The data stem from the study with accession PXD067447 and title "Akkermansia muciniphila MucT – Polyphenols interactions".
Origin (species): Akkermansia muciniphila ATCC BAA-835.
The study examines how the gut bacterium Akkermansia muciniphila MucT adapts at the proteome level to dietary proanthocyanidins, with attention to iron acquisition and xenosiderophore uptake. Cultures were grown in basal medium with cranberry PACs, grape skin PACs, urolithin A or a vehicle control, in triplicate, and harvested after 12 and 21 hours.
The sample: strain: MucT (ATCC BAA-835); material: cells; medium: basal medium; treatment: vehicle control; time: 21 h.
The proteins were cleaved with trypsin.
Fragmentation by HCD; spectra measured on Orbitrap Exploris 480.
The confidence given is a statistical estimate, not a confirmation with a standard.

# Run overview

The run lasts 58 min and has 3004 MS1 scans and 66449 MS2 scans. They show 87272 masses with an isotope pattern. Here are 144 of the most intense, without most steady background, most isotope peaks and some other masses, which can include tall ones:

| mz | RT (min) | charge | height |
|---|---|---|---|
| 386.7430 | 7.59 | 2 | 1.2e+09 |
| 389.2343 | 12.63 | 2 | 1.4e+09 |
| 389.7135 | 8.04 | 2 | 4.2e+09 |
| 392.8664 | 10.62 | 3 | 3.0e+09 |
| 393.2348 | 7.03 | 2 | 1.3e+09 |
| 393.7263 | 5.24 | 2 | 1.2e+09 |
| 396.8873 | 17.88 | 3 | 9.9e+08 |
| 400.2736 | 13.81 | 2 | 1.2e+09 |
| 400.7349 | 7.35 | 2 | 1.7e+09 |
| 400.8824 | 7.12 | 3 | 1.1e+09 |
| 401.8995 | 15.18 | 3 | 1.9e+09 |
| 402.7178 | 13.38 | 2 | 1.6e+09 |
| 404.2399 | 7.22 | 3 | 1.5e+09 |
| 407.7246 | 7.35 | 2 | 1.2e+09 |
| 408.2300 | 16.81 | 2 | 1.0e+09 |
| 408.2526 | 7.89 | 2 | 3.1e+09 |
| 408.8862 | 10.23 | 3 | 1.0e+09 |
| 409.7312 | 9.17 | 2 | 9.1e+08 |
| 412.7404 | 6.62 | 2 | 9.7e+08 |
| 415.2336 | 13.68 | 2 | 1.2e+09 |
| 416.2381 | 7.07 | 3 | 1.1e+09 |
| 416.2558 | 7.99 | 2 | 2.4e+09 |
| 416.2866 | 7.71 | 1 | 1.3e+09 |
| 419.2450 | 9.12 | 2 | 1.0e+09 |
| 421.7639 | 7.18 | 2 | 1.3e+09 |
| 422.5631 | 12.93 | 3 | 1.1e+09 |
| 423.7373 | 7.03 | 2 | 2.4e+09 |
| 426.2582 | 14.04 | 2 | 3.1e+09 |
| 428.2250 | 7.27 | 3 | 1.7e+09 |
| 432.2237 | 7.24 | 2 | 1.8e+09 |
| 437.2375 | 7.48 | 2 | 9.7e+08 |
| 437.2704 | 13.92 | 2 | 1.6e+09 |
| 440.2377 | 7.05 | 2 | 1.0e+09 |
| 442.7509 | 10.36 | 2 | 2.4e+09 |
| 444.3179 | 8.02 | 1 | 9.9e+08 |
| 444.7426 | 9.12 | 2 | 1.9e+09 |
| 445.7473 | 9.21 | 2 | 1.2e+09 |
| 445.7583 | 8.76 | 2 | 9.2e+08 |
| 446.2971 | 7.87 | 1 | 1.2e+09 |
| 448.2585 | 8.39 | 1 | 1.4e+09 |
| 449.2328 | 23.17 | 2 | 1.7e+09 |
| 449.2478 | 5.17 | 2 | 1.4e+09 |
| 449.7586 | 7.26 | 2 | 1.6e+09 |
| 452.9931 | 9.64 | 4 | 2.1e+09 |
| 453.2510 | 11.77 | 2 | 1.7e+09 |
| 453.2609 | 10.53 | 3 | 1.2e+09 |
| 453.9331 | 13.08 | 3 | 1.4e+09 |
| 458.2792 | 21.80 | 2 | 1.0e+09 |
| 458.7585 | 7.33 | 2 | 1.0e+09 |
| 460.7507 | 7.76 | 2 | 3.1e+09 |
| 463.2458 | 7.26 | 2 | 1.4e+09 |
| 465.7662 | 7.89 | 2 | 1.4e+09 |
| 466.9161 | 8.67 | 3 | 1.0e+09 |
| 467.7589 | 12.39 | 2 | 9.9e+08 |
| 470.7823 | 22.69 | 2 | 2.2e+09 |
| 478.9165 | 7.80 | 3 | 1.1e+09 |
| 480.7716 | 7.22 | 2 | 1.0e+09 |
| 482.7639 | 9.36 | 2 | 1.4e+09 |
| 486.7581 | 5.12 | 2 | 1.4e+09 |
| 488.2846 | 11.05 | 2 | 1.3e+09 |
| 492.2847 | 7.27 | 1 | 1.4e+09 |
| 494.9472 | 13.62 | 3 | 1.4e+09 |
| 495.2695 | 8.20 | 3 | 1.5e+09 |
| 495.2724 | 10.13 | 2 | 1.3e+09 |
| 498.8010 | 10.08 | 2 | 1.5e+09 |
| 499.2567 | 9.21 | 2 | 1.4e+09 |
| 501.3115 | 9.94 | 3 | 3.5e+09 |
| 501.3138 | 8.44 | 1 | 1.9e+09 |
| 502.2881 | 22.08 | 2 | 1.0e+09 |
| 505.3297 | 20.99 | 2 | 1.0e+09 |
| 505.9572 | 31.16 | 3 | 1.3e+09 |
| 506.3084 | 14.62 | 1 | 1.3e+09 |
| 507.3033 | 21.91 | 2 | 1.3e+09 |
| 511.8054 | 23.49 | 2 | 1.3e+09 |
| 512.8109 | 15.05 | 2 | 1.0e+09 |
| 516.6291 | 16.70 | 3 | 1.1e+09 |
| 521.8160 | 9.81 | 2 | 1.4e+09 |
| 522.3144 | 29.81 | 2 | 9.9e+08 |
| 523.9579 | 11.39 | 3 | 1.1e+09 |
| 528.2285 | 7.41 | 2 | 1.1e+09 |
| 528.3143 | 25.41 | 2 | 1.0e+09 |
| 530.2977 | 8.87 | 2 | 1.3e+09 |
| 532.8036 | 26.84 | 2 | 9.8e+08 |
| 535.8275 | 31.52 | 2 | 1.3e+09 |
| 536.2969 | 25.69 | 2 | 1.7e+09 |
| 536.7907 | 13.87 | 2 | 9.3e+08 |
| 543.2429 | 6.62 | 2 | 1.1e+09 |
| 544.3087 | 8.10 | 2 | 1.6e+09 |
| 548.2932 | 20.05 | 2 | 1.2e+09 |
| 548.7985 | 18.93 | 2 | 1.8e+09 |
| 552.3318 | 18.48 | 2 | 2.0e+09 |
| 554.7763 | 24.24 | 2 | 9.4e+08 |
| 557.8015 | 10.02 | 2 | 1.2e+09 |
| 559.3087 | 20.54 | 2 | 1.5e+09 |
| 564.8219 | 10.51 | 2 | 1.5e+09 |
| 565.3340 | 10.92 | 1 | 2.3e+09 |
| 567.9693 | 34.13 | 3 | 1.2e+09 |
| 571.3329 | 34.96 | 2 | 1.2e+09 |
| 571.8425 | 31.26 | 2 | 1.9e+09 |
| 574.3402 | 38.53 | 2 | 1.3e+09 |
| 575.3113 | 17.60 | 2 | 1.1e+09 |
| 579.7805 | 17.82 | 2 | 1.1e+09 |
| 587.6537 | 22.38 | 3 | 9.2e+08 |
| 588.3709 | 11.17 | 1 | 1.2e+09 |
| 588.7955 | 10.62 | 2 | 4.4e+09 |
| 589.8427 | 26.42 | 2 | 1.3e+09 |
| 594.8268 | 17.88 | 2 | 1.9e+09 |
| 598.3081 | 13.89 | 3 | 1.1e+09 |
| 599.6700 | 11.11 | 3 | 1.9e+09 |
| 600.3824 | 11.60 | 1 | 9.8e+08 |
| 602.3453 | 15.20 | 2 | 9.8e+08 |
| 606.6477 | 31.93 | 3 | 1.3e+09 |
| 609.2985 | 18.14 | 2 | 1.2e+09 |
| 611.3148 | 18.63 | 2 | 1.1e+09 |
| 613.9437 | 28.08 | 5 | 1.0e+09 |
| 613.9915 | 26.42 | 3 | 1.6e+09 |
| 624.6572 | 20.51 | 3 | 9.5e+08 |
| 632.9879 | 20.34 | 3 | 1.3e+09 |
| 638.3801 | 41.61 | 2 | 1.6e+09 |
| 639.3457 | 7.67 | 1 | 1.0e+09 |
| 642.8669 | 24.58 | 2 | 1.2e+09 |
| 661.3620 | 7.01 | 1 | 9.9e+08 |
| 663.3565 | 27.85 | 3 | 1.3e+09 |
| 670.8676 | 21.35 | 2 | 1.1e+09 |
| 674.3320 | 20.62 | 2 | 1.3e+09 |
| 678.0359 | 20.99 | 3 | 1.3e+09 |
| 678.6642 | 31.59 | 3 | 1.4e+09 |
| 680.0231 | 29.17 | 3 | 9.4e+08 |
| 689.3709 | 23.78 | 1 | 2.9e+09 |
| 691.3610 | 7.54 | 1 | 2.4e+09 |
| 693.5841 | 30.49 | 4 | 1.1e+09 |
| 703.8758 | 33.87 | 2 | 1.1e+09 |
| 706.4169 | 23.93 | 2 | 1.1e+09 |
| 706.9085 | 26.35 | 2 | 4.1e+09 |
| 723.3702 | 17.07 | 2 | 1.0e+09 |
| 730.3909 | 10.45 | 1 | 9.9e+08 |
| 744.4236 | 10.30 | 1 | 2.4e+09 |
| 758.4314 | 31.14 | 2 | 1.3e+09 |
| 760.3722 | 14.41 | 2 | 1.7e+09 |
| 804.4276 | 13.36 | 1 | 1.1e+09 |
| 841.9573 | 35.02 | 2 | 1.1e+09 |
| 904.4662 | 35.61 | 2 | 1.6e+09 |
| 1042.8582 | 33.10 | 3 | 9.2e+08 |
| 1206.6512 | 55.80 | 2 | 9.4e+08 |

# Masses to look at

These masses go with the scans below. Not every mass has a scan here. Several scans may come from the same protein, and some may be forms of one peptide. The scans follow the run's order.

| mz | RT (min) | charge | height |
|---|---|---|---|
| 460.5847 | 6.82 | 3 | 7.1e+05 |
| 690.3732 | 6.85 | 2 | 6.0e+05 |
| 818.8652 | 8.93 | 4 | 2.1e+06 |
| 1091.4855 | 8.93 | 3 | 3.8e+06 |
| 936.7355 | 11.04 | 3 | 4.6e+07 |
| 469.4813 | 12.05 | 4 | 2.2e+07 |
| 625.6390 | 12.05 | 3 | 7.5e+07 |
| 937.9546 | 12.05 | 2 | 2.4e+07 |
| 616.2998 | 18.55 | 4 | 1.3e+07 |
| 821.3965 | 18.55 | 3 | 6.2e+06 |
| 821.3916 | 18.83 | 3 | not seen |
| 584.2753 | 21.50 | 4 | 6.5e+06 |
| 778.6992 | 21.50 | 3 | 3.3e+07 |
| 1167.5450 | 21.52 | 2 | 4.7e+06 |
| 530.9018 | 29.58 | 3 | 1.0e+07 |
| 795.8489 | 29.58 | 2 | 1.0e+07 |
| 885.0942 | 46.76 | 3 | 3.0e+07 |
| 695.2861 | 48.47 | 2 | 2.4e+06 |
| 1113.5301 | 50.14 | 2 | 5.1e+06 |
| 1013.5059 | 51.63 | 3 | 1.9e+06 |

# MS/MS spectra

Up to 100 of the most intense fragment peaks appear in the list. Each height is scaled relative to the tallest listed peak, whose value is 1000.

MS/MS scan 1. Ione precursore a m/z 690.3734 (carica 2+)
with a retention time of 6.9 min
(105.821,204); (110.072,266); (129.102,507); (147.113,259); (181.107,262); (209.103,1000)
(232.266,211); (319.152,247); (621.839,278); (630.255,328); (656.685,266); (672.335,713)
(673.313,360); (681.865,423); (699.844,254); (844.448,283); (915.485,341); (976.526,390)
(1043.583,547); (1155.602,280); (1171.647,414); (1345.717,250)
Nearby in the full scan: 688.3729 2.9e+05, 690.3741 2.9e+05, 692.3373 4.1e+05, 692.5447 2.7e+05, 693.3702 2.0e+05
Rank 1: HAQKAALQQQEK - very strong
From: Uncharacterized protein (Amuc_1129, B2UR70)
Interpreted peaks: 209.103 b2, 1043.583 y9, 129.102 y1-H2O, 681.865 precursor-NH3++, 1171.647 y10, 976.526 b9, 915.485 y8, 844.448 y7, 621.839 y11++, 110.072 immonium H, 181.107 a2, 147.113 y1, 319.152 b3-H2O

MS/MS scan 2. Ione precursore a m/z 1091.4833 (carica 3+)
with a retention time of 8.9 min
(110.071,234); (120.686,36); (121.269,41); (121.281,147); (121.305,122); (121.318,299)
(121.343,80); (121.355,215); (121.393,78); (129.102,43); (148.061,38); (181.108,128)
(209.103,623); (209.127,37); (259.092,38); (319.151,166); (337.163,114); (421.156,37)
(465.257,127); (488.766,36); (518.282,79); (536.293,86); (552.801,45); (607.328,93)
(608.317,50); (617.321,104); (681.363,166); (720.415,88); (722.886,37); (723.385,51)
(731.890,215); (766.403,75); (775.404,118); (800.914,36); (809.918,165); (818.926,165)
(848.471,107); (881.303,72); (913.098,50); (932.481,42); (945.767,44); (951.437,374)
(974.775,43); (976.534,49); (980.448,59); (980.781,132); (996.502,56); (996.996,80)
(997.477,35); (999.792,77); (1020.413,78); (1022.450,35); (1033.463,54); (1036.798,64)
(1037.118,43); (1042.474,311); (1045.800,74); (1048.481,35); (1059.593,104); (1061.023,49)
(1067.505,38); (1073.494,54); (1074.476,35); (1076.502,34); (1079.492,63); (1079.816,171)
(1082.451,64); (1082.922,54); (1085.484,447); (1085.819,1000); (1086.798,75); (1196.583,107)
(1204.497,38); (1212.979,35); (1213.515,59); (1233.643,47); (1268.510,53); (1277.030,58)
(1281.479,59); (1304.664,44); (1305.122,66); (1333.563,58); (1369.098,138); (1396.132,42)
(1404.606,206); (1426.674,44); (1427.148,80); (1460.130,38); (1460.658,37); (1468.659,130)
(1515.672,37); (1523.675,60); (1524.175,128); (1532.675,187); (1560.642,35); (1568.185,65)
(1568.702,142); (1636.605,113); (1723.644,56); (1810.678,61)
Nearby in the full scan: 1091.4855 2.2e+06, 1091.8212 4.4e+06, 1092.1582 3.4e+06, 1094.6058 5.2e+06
Relative to scan 1, the neutral mass is about 1892.70 Da heavier. The peaks in common include scan 1's b2 and b9. Shifted by that mass, divided by the ion's charge: that scan's y11++ to 1568.185 (y28++ here).
Rank 1: HAQKAALQQQEKTSSPEEERDSEEDSGEE - very strong
From: Uncharacterized protein (Amuc_1129, B2UR70)
Interpreted peaks: 1085.819 precursor-NH3+++, 209.103 b2, 1085.484 precursor-H2O+++, 110.071 immonium H, 731.890 b13++, 1404.606 y25++, 1532.675 y27++, 681.363 b12++, 319.151 b3-H2O, 818.926 b15++, 809.918 b15-H2O++, 1369.098 y24++, 1468.659 y26++, 181.108 a2, 1524.175 y27-NH3++, 465.257 b4, 775.404 b14++, 337.163 b3, 1636.605 y14, 1196.583 b21++, 848.471 b8, 617.321 b11++, 607.328 b6, 720.415 b7, 536.293 b5, 996.996 b18++ isotope, 518.282 b5-H2O, 1020.413 y18++, 766.403 b14-H2O++, 1045.800 y28+++, 881.303 y8, 1568.185 y28++, 1810.678 y16, 1523.675 y27-H2O++, 1281.479 y11, 1333.563 y23++, 1277.030 y22++, 996.502 b18++, 1723.644 y15, 1268.510 y22-NH3++, 723.385 b13-NH3++, 608.317 b11-H2O++, 976.534 b9, 1061.023 b19++, 1233.643 b11, 552.801 b10++, 1426.674 b25++, 259.092 y2-H2O, 148.061 y1, 1204.497 y21-NH3++, 1460.130 y26-NH3++, 421.156 y4, 722.886 b13-H2O++, 488.766 b9++, 1212.979 y21++

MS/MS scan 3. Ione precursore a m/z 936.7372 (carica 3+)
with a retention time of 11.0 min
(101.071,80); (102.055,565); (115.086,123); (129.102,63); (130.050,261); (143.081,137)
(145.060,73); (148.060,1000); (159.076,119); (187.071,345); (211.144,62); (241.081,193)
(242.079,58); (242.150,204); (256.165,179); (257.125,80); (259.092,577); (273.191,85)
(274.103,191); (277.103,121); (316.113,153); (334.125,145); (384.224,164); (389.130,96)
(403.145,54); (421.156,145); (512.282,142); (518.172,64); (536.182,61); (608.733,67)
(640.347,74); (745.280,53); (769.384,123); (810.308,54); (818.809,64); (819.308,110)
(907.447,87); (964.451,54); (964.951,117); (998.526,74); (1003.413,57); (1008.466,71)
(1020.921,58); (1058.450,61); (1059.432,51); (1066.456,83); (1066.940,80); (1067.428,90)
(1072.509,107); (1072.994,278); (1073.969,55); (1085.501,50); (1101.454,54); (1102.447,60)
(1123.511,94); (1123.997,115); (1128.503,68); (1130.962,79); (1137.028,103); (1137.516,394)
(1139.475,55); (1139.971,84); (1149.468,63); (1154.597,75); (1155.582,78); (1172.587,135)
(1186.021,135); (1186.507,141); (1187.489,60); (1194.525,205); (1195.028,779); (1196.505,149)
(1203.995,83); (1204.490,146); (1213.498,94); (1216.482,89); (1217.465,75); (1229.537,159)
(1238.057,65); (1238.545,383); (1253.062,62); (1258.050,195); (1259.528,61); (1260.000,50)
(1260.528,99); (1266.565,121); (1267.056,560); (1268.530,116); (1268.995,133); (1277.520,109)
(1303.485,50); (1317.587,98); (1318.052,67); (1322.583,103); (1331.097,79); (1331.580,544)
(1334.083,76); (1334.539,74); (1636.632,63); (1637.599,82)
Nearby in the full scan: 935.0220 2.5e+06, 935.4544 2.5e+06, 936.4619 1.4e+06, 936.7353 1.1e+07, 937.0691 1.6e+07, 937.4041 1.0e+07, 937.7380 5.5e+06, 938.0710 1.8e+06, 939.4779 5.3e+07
Relative to scan 2, the neutral mass is about 464.24 Da lighter. The peaks in common include scan 2's y1 and y4. Shifted by that mass, divided by the ion's charge: scan 2's b8 to 384.224 (b4 here), b21++ to 964.451 (b17++ here).
Rank 1: AALQQQEKTSSPEEERDSEEDSGEE - very strong
From: Uncharacterized protein (Amuc_1129, B2UR70)
Interpreted peaks: 148.060 y1, 259.092 y2-H2O, 102.055 immonium E, 187.071 internal GE, 130.050 y1-H2O, 1194.525 b21++, 242.150 internal LQ, 1258.050 b23-NH3++, 274.103 internal SGE, 256.165 b3, 384.224 b4, 1229.537 b22-NH3++, 316.113 y3-H2O, 1204.490 y21-NH3++, 334.125 y3, 421.156 y4, 512.282 b5, 143.081 b2, 1186.021 b21-NH3++, 1172.587 b11, 769.384 b7, 115.086 a2, 277.103 y2, 1266.565 b23++, 159.076 internal GE-CO, 964.951 b17++ isotope, 819.308 y14++ isotope, 389.130 internal EDSG, 1139.971 y20-H2O++, 1203.995 y21-H2O++, 257.125 internal QQ, 101.071 immonium Q, 998.526 b9, 640.347 b6, 145.060 internal SG, 1128.503 b20-NH3++, 818.809 y14++, 518.172 y5-H2O, 536.182 y5, 403.145 y4-H2O, 964.451 b17++

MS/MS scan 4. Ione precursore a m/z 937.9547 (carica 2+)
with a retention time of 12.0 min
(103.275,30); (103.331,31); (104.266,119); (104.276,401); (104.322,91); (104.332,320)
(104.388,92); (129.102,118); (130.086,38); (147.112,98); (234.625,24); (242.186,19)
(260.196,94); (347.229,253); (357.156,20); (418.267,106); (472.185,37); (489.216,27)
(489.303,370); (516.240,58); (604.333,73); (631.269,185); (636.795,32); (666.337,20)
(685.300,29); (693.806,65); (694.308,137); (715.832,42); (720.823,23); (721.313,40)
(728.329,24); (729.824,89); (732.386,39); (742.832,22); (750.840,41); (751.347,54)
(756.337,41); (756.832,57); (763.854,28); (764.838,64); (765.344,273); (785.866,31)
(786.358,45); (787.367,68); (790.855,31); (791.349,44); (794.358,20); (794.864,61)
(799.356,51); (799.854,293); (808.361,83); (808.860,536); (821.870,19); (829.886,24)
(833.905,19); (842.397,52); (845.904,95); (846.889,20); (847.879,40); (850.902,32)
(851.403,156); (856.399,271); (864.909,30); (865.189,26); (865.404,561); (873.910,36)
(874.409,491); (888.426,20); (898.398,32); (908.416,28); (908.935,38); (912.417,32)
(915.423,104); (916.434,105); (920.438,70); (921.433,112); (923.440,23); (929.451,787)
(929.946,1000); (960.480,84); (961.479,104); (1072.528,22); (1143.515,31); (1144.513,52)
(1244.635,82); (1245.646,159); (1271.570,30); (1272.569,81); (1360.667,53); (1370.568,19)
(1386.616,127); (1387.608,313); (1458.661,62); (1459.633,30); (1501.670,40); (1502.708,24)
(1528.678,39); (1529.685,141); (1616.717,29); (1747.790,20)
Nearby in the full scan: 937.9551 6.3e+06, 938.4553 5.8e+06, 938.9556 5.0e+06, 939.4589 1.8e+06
Rank 1: KGGGSEDRQPMQDAASLK - very strong
From: Uncharacterized protein (Amuc_1129, B2UR70)
Interpreted peaks: 929.946 precursor-NH3++ isotope, 929.451 precursor-NH3++, 865.404 y17-NH3++, 489.303 y5, 799.854 b16-NH3++, 856.399 b17-NH3++, 347.229 y3, 631.269 b7, 1386.616 b13, 129.102 y1-H2O, 418.267 y4, 916.434 b9 isotope, 915.423 b9, 147.112 y1, 260.196 y2, 960.480 y9, 808.361 b16++, 1244.635 y11, 604.333 y6, 787.367 b8, 693.806 b13++, 764.838 b15++, 516.240 b6, 756.832 b15-NH3++ isotope, 799.356 b16-H2O++, 756.337 b15-NH3++, 1528.678 b15, 732.386 y7, 130.086 y1-NH3, 472.185 internal PMQD, 873.910 y17++, 898.398 b9-NH3, 1143.515 b11, 864.909 b17++, 1271.570 b12, 685.300 b13-NH3++, 720.823 b14-NH3++, 357.156 internal QPM, 242.186 y2-H2O

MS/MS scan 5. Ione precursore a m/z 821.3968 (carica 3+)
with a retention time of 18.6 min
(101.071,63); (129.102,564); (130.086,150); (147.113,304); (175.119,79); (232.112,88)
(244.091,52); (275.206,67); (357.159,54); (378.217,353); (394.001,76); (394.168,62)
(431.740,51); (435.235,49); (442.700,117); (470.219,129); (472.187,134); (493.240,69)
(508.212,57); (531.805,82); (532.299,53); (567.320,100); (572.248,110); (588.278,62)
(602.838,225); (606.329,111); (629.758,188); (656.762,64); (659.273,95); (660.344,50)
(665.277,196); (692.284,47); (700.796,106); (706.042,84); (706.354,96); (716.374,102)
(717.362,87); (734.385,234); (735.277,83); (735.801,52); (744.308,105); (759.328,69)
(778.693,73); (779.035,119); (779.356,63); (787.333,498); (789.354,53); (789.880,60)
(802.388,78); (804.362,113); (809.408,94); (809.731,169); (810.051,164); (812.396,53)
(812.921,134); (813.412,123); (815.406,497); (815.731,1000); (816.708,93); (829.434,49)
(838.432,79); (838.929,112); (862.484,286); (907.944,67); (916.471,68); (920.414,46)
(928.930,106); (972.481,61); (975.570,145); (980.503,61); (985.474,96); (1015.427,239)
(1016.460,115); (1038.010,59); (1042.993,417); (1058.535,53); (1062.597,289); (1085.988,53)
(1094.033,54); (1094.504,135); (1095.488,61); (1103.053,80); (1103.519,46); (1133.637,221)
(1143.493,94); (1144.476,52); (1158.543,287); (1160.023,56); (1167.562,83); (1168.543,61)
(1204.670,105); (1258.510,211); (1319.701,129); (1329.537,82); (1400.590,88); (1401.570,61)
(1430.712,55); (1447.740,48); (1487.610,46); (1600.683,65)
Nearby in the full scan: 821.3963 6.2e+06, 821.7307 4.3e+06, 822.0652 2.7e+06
Rank 1: GGGSEDRQPMQDAASLKQLDCKK - very strong
From: Uncharacterized protein (Amuc_1129, B2UR70)
Interpreted peaks: 815.731 precursor-NH3+++, 129.102 y1-H2O, 787.333 b8, 815.406 precursor-H2O+++, 1042.993 b20++, 378.217 y3, 147.113 y1, 1062.597 y9, 1158.543 b22++, 862.484 y7, 1015.427 b10, 734.385 y6, 602.838 y11++, 1133.637 y10, 1258.510 b12, 665.277 b13++, 629.758 b12++, 130.086 y1-NH3, 975.570 y8, 1094.504 b21++, 472.187 internal PMQD, 1319.701 y12, 442.700 b9++, 838.929 y15++ isotope, 606.329 y5, 572.248 b11++, 700.796 b14++, 928.930 b18++, 1204.670 y11, 744.308 b15++, 716.374 y6-H2O, 567.320 y10++, 985.474 b19++, 659.273 b7, 1143.493 b11, 232.112 internal CK, 1400.590 b14, 717.362 y6-NH3, 531.805 y9++, 1329.537 b13, 838.432 y15++, 802.388 y22+++, 493.240 y4, 275.206 y2, 1600.683 b16, 656.762 b13-NH3++, 101.071 immonium Q, 394.168 b8++, 980.503 y17++, 1038.010 y18++, 508.212 b10++, 1430.712 y13-NH3, 357.159 internal QPM, 1094.033 y19-NH3++, 1085.988 b21-NH3++, 735.801 b15-NH3++, 244.091 internal QD, 431.740 y7++, 660.344 y12++, 829.434 y15-H2O++, 1447.740 y13, 692.284 b14-NH3++, 1487.610 b15, 920.414 b18-NH3++

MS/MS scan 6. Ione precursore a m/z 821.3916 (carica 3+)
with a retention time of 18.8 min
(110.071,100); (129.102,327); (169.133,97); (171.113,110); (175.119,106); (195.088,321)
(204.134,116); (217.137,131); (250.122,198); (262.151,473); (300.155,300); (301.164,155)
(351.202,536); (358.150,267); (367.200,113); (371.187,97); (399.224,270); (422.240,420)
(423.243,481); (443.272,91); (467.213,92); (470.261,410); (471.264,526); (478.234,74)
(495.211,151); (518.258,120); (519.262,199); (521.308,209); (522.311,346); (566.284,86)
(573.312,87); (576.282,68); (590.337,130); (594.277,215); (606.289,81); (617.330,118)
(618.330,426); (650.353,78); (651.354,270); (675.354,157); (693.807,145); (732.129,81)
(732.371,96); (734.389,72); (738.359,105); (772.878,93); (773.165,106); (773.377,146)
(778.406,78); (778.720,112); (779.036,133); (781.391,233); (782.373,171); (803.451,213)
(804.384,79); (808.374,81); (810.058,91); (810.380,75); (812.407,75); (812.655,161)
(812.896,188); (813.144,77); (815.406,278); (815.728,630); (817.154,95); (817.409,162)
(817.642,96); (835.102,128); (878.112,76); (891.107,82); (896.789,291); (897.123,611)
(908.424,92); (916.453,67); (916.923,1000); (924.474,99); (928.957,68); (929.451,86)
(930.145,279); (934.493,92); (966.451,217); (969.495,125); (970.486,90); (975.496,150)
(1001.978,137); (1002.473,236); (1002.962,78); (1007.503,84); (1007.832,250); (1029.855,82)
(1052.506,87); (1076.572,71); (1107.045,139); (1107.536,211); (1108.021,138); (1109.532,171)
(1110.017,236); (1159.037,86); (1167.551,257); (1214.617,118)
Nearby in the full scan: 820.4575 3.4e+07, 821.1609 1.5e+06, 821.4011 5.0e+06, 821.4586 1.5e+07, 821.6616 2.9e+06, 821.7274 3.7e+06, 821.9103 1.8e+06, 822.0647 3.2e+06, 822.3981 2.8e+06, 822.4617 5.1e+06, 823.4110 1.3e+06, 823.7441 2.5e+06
Rank 1: LMNTAVPGDFHEETSRDQMKR - strong
From: Sulfatase-modifying factor enzyme-like domain-containing protein (Amuc_1788, B2UMQ0)
Interpreted peaks: 916.923 y15++, 815.728 precursor-NH3+++, 1002.473 y17++ isotope, 966.451 y16++, 1109.532 y19++, 782.373 y12++, 773.377 y12-H2O++, 1001.978 y17++, 217.137 a2, 175.119 y1, 110.071 immonium H, 908.424 y15-NH3++, 1052.506 y18++

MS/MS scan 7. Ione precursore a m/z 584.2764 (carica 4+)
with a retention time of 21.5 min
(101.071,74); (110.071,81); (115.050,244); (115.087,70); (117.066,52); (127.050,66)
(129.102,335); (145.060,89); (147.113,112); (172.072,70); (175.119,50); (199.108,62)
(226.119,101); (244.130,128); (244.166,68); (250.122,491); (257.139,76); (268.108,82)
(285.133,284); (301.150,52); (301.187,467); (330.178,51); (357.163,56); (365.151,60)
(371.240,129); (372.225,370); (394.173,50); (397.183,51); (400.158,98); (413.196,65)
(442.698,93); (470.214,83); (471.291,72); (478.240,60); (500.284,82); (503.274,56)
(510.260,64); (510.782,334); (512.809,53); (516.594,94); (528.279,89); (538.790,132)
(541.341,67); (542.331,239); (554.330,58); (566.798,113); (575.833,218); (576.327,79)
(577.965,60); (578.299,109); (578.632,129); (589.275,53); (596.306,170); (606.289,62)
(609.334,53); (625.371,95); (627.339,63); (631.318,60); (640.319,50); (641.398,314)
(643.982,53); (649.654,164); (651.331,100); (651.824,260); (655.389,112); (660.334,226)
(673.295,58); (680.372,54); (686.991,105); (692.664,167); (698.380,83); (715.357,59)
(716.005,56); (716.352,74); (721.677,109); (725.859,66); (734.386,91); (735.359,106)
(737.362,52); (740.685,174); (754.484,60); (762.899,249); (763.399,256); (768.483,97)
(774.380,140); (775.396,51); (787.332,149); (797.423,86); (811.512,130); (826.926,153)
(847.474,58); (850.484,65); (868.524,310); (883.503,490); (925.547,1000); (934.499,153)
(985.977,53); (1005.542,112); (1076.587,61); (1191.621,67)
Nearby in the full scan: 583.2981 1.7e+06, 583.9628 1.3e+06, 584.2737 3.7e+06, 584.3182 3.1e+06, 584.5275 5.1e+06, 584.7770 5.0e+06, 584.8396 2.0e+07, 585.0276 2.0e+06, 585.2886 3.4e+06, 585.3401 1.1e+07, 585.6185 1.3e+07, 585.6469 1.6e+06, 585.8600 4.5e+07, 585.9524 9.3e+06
Relative to scan 5, the neutral mass is about 128.09 Da lighter. Shared peaks include that scan's b8, b8++, b9++ and y1. Moved by the same mass: that scan's y3 to 250.122 (y2 here), y4 to 365.151 (y3 here), y5 to 478.240 (y4 here), y6 to 606.289 (y5 here), y7 to 734.386 (y6 here).
Rank 1: GGGSEDRQPMQDAASLKQLDCK - very strong
From: Uncharacterized protein (Amuc_1129, B2UR70)
Interpreted peaks: 250.122 y2, 129.102 y1-H2O, 651.824 y12-NH3++, 115.050 b2, 660.334 y12++, 740.685 y20+++, 596.306 y11++, 692.664 y18+++, 649.654 y17+++, 934.499 y8, 787.332 b8, 774.380 y14++, 538.790 y10++, 1005.542 y9, 147.113 y1, 721.677 y19+++, 651.331 y12-H2O++, 516.594 y14+++, 442.698 b9++, 734.386 y6, 101.071 immonium Q, 172.072 b3, 1191.621 y11, 725.859 y13++, 606.289 y5, 1076.587 y10, 478.240 y4, 365.151 y3, 847.474 y7, 503.274 y9++, 589.275 y5-NH3, 394.173 b8++
Likely interfering peptide: SGVGGGLVAVAPGK (2+), giving 145.060 b2, 244.130 b3, 301.150 b4, 301.187 y3, 372.225 y4, 471.291 y5, 528.279 b7, 542.331 y6, 641.398 y7, 698.380 b9, 754.484 y8, 868.524 y10, 925.547 y11

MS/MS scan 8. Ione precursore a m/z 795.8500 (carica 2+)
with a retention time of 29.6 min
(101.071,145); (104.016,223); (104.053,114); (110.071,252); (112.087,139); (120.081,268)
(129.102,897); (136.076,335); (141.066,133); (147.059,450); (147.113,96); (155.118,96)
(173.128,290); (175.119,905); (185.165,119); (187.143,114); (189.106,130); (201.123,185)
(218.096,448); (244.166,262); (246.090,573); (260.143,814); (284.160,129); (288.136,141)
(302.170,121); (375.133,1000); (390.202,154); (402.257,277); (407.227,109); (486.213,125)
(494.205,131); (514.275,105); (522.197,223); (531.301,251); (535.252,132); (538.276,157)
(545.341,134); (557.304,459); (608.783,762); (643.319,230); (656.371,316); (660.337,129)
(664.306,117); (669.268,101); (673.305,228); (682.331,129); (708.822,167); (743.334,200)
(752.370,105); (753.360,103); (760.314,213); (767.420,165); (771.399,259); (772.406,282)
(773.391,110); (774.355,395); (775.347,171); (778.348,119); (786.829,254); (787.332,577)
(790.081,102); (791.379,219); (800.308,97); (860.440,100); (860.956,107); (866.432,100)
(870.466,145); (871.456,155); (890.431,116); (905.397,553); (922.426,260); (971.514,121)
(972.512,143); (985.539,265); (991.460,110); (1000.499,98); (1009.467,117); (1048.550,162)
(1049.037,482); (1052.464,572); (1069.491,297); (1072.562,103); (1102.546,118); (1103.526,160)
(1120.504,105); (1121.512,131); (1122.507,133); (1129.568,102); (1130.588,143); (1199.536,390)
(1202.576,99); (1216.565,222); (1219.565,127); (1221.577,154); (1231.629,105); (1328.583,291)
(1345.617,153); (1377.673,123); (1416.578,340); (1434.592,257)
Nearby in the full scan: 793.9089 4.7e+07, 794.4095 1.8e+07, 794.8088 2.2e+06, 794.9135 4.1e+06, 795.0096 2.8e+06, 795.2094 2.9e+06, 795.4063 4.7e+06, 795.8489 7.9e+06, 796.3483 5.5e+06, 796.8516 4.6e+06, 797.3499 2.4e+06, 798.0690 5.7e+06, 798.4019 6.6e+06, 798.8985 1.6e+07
Rank 1: C[Propionamide]AEFFMMEEARR - strong
From: Uncharacterized protein (Amuc_1129, B2UR70)
Interpreted peaks: 375.133 b3, 175.119 y1, 608.783 y9++, 787.332 precursor-NH3++, 246.090 b2, 1052.464 y8-NH3, 905.397 y7-NH3, 147.059 a1, 218.096 a2, 774.355 y6-NH3, 1199.536 y9-NH3, 1416.578 b11, 1069.491 y8, 1328.583 y10-NH3, 402.257 y3, 120.081 immonium F, 922.426 y7, 786.829 precursor-H2O++, 531.301 y4, 643.319 y5-NH3, 673.305 y10++, 522.197 b4, 1216.565 y9, 791.379 y6, 708.822 y11++, 1345.617 y10, 112.087 immonium R-NH3, 535.252 y8++, 494.205 a4, 660.337 y5, 664.306 y10-H2O++, 104.053 immonium M, 514.275 y4-NH3, 669.268 b5, 800.308 b6

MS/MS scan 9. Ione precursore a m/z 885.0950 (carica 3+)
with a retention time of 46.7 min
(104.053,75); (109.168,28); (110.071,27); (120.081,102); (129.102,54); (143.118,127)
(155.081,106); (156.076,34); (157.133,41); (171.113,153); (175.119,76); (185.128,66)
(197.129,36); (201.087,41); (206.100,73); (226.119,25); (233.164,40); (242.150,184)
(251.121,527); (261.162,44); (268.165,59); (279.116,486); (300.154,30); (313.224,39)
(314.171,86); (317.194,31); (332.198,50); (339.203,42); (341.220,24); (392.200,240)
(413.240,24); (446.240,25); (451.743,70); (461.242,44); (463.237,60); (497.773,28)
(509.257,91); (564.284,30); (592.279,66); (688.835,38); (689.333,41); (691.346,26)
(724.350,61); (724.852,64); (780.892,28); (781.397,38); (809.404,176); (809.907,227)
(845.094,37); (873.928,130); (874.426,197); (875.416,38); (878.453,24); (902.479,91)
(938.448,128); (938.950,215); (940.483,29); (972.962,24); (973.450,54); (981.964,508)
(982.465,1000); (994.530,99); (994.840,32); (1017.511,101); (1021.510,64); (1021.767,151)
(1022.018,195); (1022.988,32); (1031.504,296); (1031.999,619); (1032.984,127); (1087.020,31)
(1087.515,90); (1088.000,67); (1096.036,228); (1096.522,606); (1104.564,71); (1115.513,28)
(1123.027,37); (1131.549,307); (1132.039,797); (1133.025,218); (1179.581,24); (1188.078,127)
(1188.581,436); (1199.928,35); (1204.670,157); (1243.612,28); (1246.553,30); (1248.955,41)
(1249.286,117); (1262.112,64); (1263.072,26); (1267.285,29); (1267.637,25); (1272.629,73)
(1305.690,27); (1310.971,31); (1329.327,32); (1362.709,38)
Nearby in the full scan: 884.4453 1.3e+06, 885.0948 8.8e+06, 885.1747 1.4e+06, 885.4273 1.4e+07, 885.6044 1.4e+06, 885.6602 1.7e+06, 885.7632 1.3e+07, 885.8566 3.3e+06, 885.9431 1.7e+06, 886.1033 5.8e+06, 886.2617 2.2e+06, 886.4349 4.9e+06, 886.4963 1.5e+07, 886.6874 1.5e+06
Rank 1: MFLAEVSEEGLALMDDQTAREAAR - very strong
From: Uncharacterized protein (Amuc_1129, B2UR70)
Interpreted peaks: 982.465 y18++ isotope, 1031.999 y19++ isotope, 251.121 a2, 981.964 y18++, 279.116 b2, 1031.504 y19++, 392.200 b3, 809.907 y15++ isotope, 938.950 y17++ isotope, 874.426 y16++ isotope, 242.150 internal GLA, 809.404 y15++, 171.113 internal GL, 873.928 y16++, 938.448 y17++, 143.118 internal GL-CO, 1188.078 y22++, 120.081 immonium F, 1017.511 y9, 902.479 y8, 509.257 y9++, 1087.515 y20-NH3++, 314.171 internal LAE, 175.119 y1, 104.053 immonium M, 451.743 y8++, 592.279 b5, 185.128 internal LA, 724.852 y13++ isotope, 724.350 y13++, 463.237 b4, 973.450 y18-NH3++, 332.198 internal FLA, 261.162 internal FL, 461.242 internal FLAE, 201.087 internal AE, 157.133 internal LA-CO, 689.333 y12++ isotope, 233.164 internal FL-CO, 781.397 y14++ isotope, 688.835 y12++, 1123.027 y21-NH3++, 1022.988 y19-NH3++, 317.194 y3, 1087.020 y20-H2O++, 564.284 a5, 300.154 internal AEV, 1246.553 y11-NH3, 1115.513 y10-NH3, 780.892 y14++, 691.346 b6, 446.240 y4, 413.240 internal LAEV, 972.962 y18-H2O++

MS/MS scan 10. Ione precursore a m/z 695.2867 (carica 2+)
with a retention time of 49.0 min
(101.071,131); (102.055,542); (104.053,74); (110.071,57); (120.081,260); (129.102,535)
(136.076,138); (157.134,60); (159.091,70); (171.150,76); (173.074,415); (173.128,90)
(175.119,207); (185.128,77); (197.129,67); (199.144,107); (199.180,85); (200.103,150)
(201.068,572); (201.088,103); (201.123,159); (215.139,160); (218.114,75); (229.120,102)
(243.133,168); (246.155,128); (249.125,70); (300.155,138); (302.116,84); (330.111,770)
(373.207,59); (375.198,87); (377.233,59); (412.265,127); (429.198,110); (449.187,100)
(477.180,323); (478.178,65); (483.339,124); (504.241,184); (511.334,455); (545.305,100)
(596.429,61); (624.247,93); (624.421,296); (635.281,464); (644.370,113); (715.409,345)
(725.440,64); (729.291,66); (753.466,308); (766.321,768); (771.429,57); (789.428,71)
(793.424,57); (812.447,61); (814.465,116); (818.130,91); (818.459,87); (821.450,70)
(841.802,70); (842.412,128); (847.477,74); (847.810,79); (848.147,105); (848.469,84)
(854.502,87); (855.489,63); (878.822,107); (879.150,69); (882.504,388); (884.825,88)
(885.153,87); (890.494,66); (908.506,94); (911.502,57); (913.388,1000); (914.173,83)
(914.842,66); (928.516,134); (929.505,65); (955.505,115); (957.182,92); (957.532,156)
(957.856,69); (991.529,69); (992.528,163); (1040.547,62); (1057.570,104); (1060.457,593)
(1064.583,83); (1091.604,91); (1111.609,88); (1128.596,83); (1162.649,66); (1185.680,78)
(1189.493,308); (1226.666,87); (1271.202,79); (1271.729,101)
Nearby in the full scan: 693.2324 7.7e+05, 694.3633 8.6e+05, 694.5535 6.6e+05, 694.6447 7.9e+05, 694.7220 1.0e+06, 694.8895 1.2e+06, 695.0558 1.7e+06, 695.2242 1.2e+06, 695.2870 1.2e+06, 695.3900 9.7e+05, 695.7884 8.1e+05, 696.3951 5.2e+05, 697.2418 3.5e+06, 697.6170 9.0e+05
Rank 1: [Delta:H(2)C(2)]-CAEFFMMEEAR - strong
From: Uncharacterized protein (Amuc_1129, B2UR70)
Interpreted peaks: 913.388 y7, 330.111 b3, 766.321 y6, 1060.457 y8, 201.068 b2, 102.055 immonium E, 635.281 y5, 173.074 a2, 477.180 b4, 1189.493 y9, 120.081 immonium F, 175.119 y1, 504.241 y4, 246.155 y2, 449.187 a4, 624.247 b5, 375.198 y3, 302.116 a3, 104.053 immonium M

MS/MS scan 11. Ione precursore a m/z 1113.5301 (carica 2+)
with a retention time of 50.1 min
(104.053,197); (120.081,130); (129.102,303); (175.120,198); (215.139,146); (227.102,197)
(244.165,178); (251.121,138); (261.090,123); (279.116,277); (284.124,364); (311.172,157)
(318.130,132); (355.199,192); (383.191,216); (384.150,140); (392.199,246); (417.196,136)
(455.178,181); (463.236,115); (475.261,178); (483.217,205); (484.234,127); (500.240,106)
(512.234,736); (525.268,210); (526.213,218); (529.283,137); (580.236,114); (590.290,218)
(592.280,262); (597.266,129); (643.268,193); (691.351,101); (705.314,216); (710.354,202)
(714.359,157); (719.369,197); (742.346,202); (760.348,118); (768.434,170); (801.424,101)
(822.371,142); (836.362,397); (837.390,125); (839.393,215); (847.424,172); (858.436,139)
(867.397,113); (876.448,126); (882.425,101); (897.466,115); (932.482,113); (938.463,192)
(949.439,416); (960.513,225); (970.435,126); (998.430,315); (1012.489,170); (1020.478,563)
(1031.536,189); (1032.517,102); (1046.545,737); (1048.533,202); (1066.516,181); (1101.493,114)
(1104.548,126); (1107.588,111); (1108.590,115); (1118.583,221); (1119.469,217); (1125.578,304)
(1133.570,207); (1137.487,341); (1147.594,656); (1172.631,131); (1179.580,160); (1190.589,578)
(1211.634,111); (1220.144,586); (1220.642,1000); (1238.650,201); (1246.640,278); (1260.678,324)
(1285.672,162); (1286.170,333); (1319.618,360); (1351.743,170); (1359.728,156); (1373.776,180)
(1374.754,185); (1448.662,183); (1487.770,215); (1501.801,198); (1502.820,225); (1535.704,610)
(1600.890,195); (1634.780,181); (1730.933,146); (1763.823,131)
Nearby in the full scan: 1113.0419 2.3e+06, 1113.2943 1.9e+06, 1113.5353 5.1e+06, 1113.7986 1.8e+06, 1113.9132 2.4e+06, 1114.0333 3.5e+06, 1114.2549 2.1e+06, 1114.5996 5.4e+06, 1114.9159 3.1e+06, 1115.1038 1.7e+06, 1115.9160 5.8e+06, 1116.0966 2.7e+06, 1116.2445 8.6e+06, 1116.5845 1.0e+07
Against scan 9, the neutral mass is about 427.22 Da lighter. Recurring here: scan 9's b2, b3, b4, b5, b6 and y1. Moved by the same mass: that scan's y8 to 475.261 (y4 here), y9 to 590.290 (y5 here).
Rank 1: MFLAEVSEEGLALMDDQTAR - very strong
From: Uncharacterized protein (Amuc_1129, B2UR70)
Interpreted peaks: 1535.704 y14, 1190.589 y11, 1020.478 y9, 949.439 y8, 836.362 y7, 1319.618 y12, 279.116 b2, 592.280 b5, 392.199 b3, 590.290 y5, 705.314 y6, 1133.570 y10, 175.120 y1, 104.053 immonium M, 1448.662 y13, 1634.780 y15, 475.261 y4, 251.121 a2, 1763.823 y16, 120.081 immonium F, 463.236 b4, 882.425 y16++, 691.351 b6

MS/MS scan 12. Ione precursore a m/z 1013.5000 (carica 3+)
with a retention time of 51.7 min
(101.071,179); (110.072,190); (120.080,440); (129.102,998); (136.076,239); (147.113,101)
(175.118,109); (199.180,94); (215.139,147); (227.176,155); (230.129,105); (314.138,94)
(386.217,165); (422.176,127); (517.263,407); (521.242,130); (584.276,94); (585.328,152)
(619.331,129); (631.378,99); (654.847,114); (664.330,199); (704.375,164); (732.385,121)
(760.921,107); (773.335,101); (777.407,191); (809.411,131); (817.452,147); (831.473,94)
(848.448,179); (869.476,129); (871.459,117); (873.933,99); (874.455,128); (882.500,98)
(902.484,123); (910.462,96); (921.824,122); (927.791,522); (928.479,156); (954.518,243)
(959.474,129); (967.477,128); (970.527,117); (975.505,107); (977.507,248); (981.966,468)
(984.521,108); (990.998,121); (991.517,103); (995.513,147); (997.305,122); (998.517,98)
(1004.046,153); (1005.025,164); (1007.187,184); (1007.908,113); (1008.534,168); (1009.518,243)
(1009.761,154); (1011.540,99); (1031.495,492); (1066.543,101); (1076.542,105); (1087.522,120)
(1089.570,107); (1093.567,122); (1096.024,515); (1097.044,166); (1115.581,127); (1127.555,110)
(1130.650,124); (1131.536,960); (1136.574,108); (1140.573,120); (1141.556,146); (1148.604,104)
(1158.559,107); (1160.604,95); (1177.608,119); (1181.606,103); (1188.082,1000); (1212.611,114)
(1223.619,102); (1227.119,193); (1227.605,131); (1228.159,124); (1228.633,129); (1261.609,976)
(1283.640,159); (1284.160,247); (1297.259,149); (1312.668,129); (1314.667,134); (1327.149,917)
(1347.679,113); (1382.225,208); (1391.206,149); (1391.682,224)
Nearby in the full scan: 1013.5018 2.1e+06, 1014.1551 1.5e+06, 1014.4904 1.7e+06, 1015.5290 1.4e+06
Against scan 9, the neutral mass is about 385.21 Da heavier. Recurring here: that scan's y1, y8, y15++, y16++, y18++, y19++ and y22++. Moved by the same mass: that scan's b2 to 664.330 (b5 here), b3 to 777.407 (b6 here), b4 to 848.448 (b7 here), b5 to 977.507 (b8 here), b6 to 1076.542 (b9 here).
Rank 1: AWKMFLAEVSEEGLALMDDQTAREAAR - strong
From: Uncharacterized protein (Amuc_1129, B2UR70)
Interpreted peaks: 1188.082 y22++, 1261.609 y23++, 1131.536 y21++, 1327.149 y24++, 927.791 y25+++, 1096.024 y20++, 1031.495 y19++, 981.966 y18++, 120.080 immonium F, 517.263 b4, 977.507 b8, 664.330 b5, 777.407 b6, 101.071 immonium Q, 848.448 b7, 386.217 b3, 1391.206 y25++, 809.411 y15++, 959.474 b8-H2O, 902.484 y8, 1087.522 y20-NH3++, 175.118 y1, 230.129 a2, 1076.542 b9, 873.933 y16++

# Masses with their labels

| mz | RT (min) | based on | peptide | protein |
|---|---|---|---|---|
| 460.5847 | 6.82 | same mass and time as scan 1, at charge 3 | HAQKAALQQQEK | Uncharacterized protein (B2UR70) |
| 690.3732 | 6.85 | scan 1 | HAQKAALQQQEK | Uncharacterized protein (B2UR70) |
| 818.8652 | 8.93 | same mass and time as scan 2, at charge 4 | HAQKAALQQQEKTSSPEEERDSEEDSGEE | Uncharacterized protein (B2UR70) |
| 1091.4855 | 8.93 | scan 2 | HAQKAALQQQEKTSSPEEERDSEEDSGEE | Uncharacterized protein (B2UR70) |
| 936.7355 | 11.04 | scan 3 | AALQQQEKTSSPEEERDSEEDSGEE | Uncharacterized protein (B2UR70) |
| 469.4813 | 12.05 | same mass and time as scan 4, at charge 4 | KGGGSEDRQPMQDAASLK | Uncharacterized protein (B2UR70) |
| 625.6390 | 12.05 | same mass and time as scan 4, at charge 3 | KGGGSEDRQPMQDAASLK | Uncharacterized protein (B2UR70) |
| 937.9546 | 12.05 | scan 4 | KGGGSEDRQPMQDAASLK | Uncharacterized protein (B2UR70) |
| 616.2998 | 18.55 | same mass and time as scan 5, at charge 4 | GGGSEDRQPMQDAASLKQLDCKK | Uncharacterized protein (B2UR70) |
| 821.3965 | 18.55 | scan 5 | GGGSEDRQPMQDAASLKQLDCKK | Uncharacterized protein (B2UR70) |
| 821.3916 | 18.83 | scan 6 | LMNTAVPGDFHEETSRDQMKR | Sulfatase-modifying factor enzyme-like domain-containing protein (B2UMQ0) |
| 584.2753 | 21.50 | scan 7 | GGGSEDRQPMQDAASLKQLDCK | Uncharacterized protein (B2UR70) |
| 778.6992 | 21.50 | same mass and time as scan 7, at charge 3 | GGGSEDRQPMQDAASLKQLDCK | Uncharacterized protein (B2UR70) |
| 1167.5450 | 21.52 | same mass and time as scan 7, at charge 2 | GGGSEDRQPMQDAASLKQLDCK | Uncharacterized protein (B2UR70) |
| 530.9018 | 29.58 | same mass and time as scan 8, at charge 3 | C[Propionamide]AEFFMMEEARR | Uncharacterized protein (B2UR70) |
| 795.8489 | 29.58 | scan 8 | C[Propionamide]AEFFMMEEARR | Uncharacterized protein (B2UR70) |
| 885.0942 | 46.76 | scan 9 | MFLAEVSEEGLALMDDQTAREAAR | Uncharacterized protein (B2UR70) |
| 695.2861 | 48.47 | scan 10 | [Delta:H(2)C(2)]-CAEFFMMEEAR | Uncharacterized protein (B2UR70) |
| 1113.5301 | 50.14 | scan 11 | MFLAEVSEEGLALMDDQTAR | Uncharacterized protein (B2UR70) |
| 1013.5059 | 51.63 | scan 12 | AWKMFLAEVSEEGLALMDDQTAREAAR | Uncharacterized protein (B2UR70) |

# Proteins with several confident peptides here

- Scans 1, 2, 3, 4, 5, 7, 8, 9, 10, 11 and 12: 11 peptides of Uncharacterized protein (Amuc_1129, B2UR70). These scans cover residues 173-196, 201-227, 232-243 and 245-273 of its 273 residues.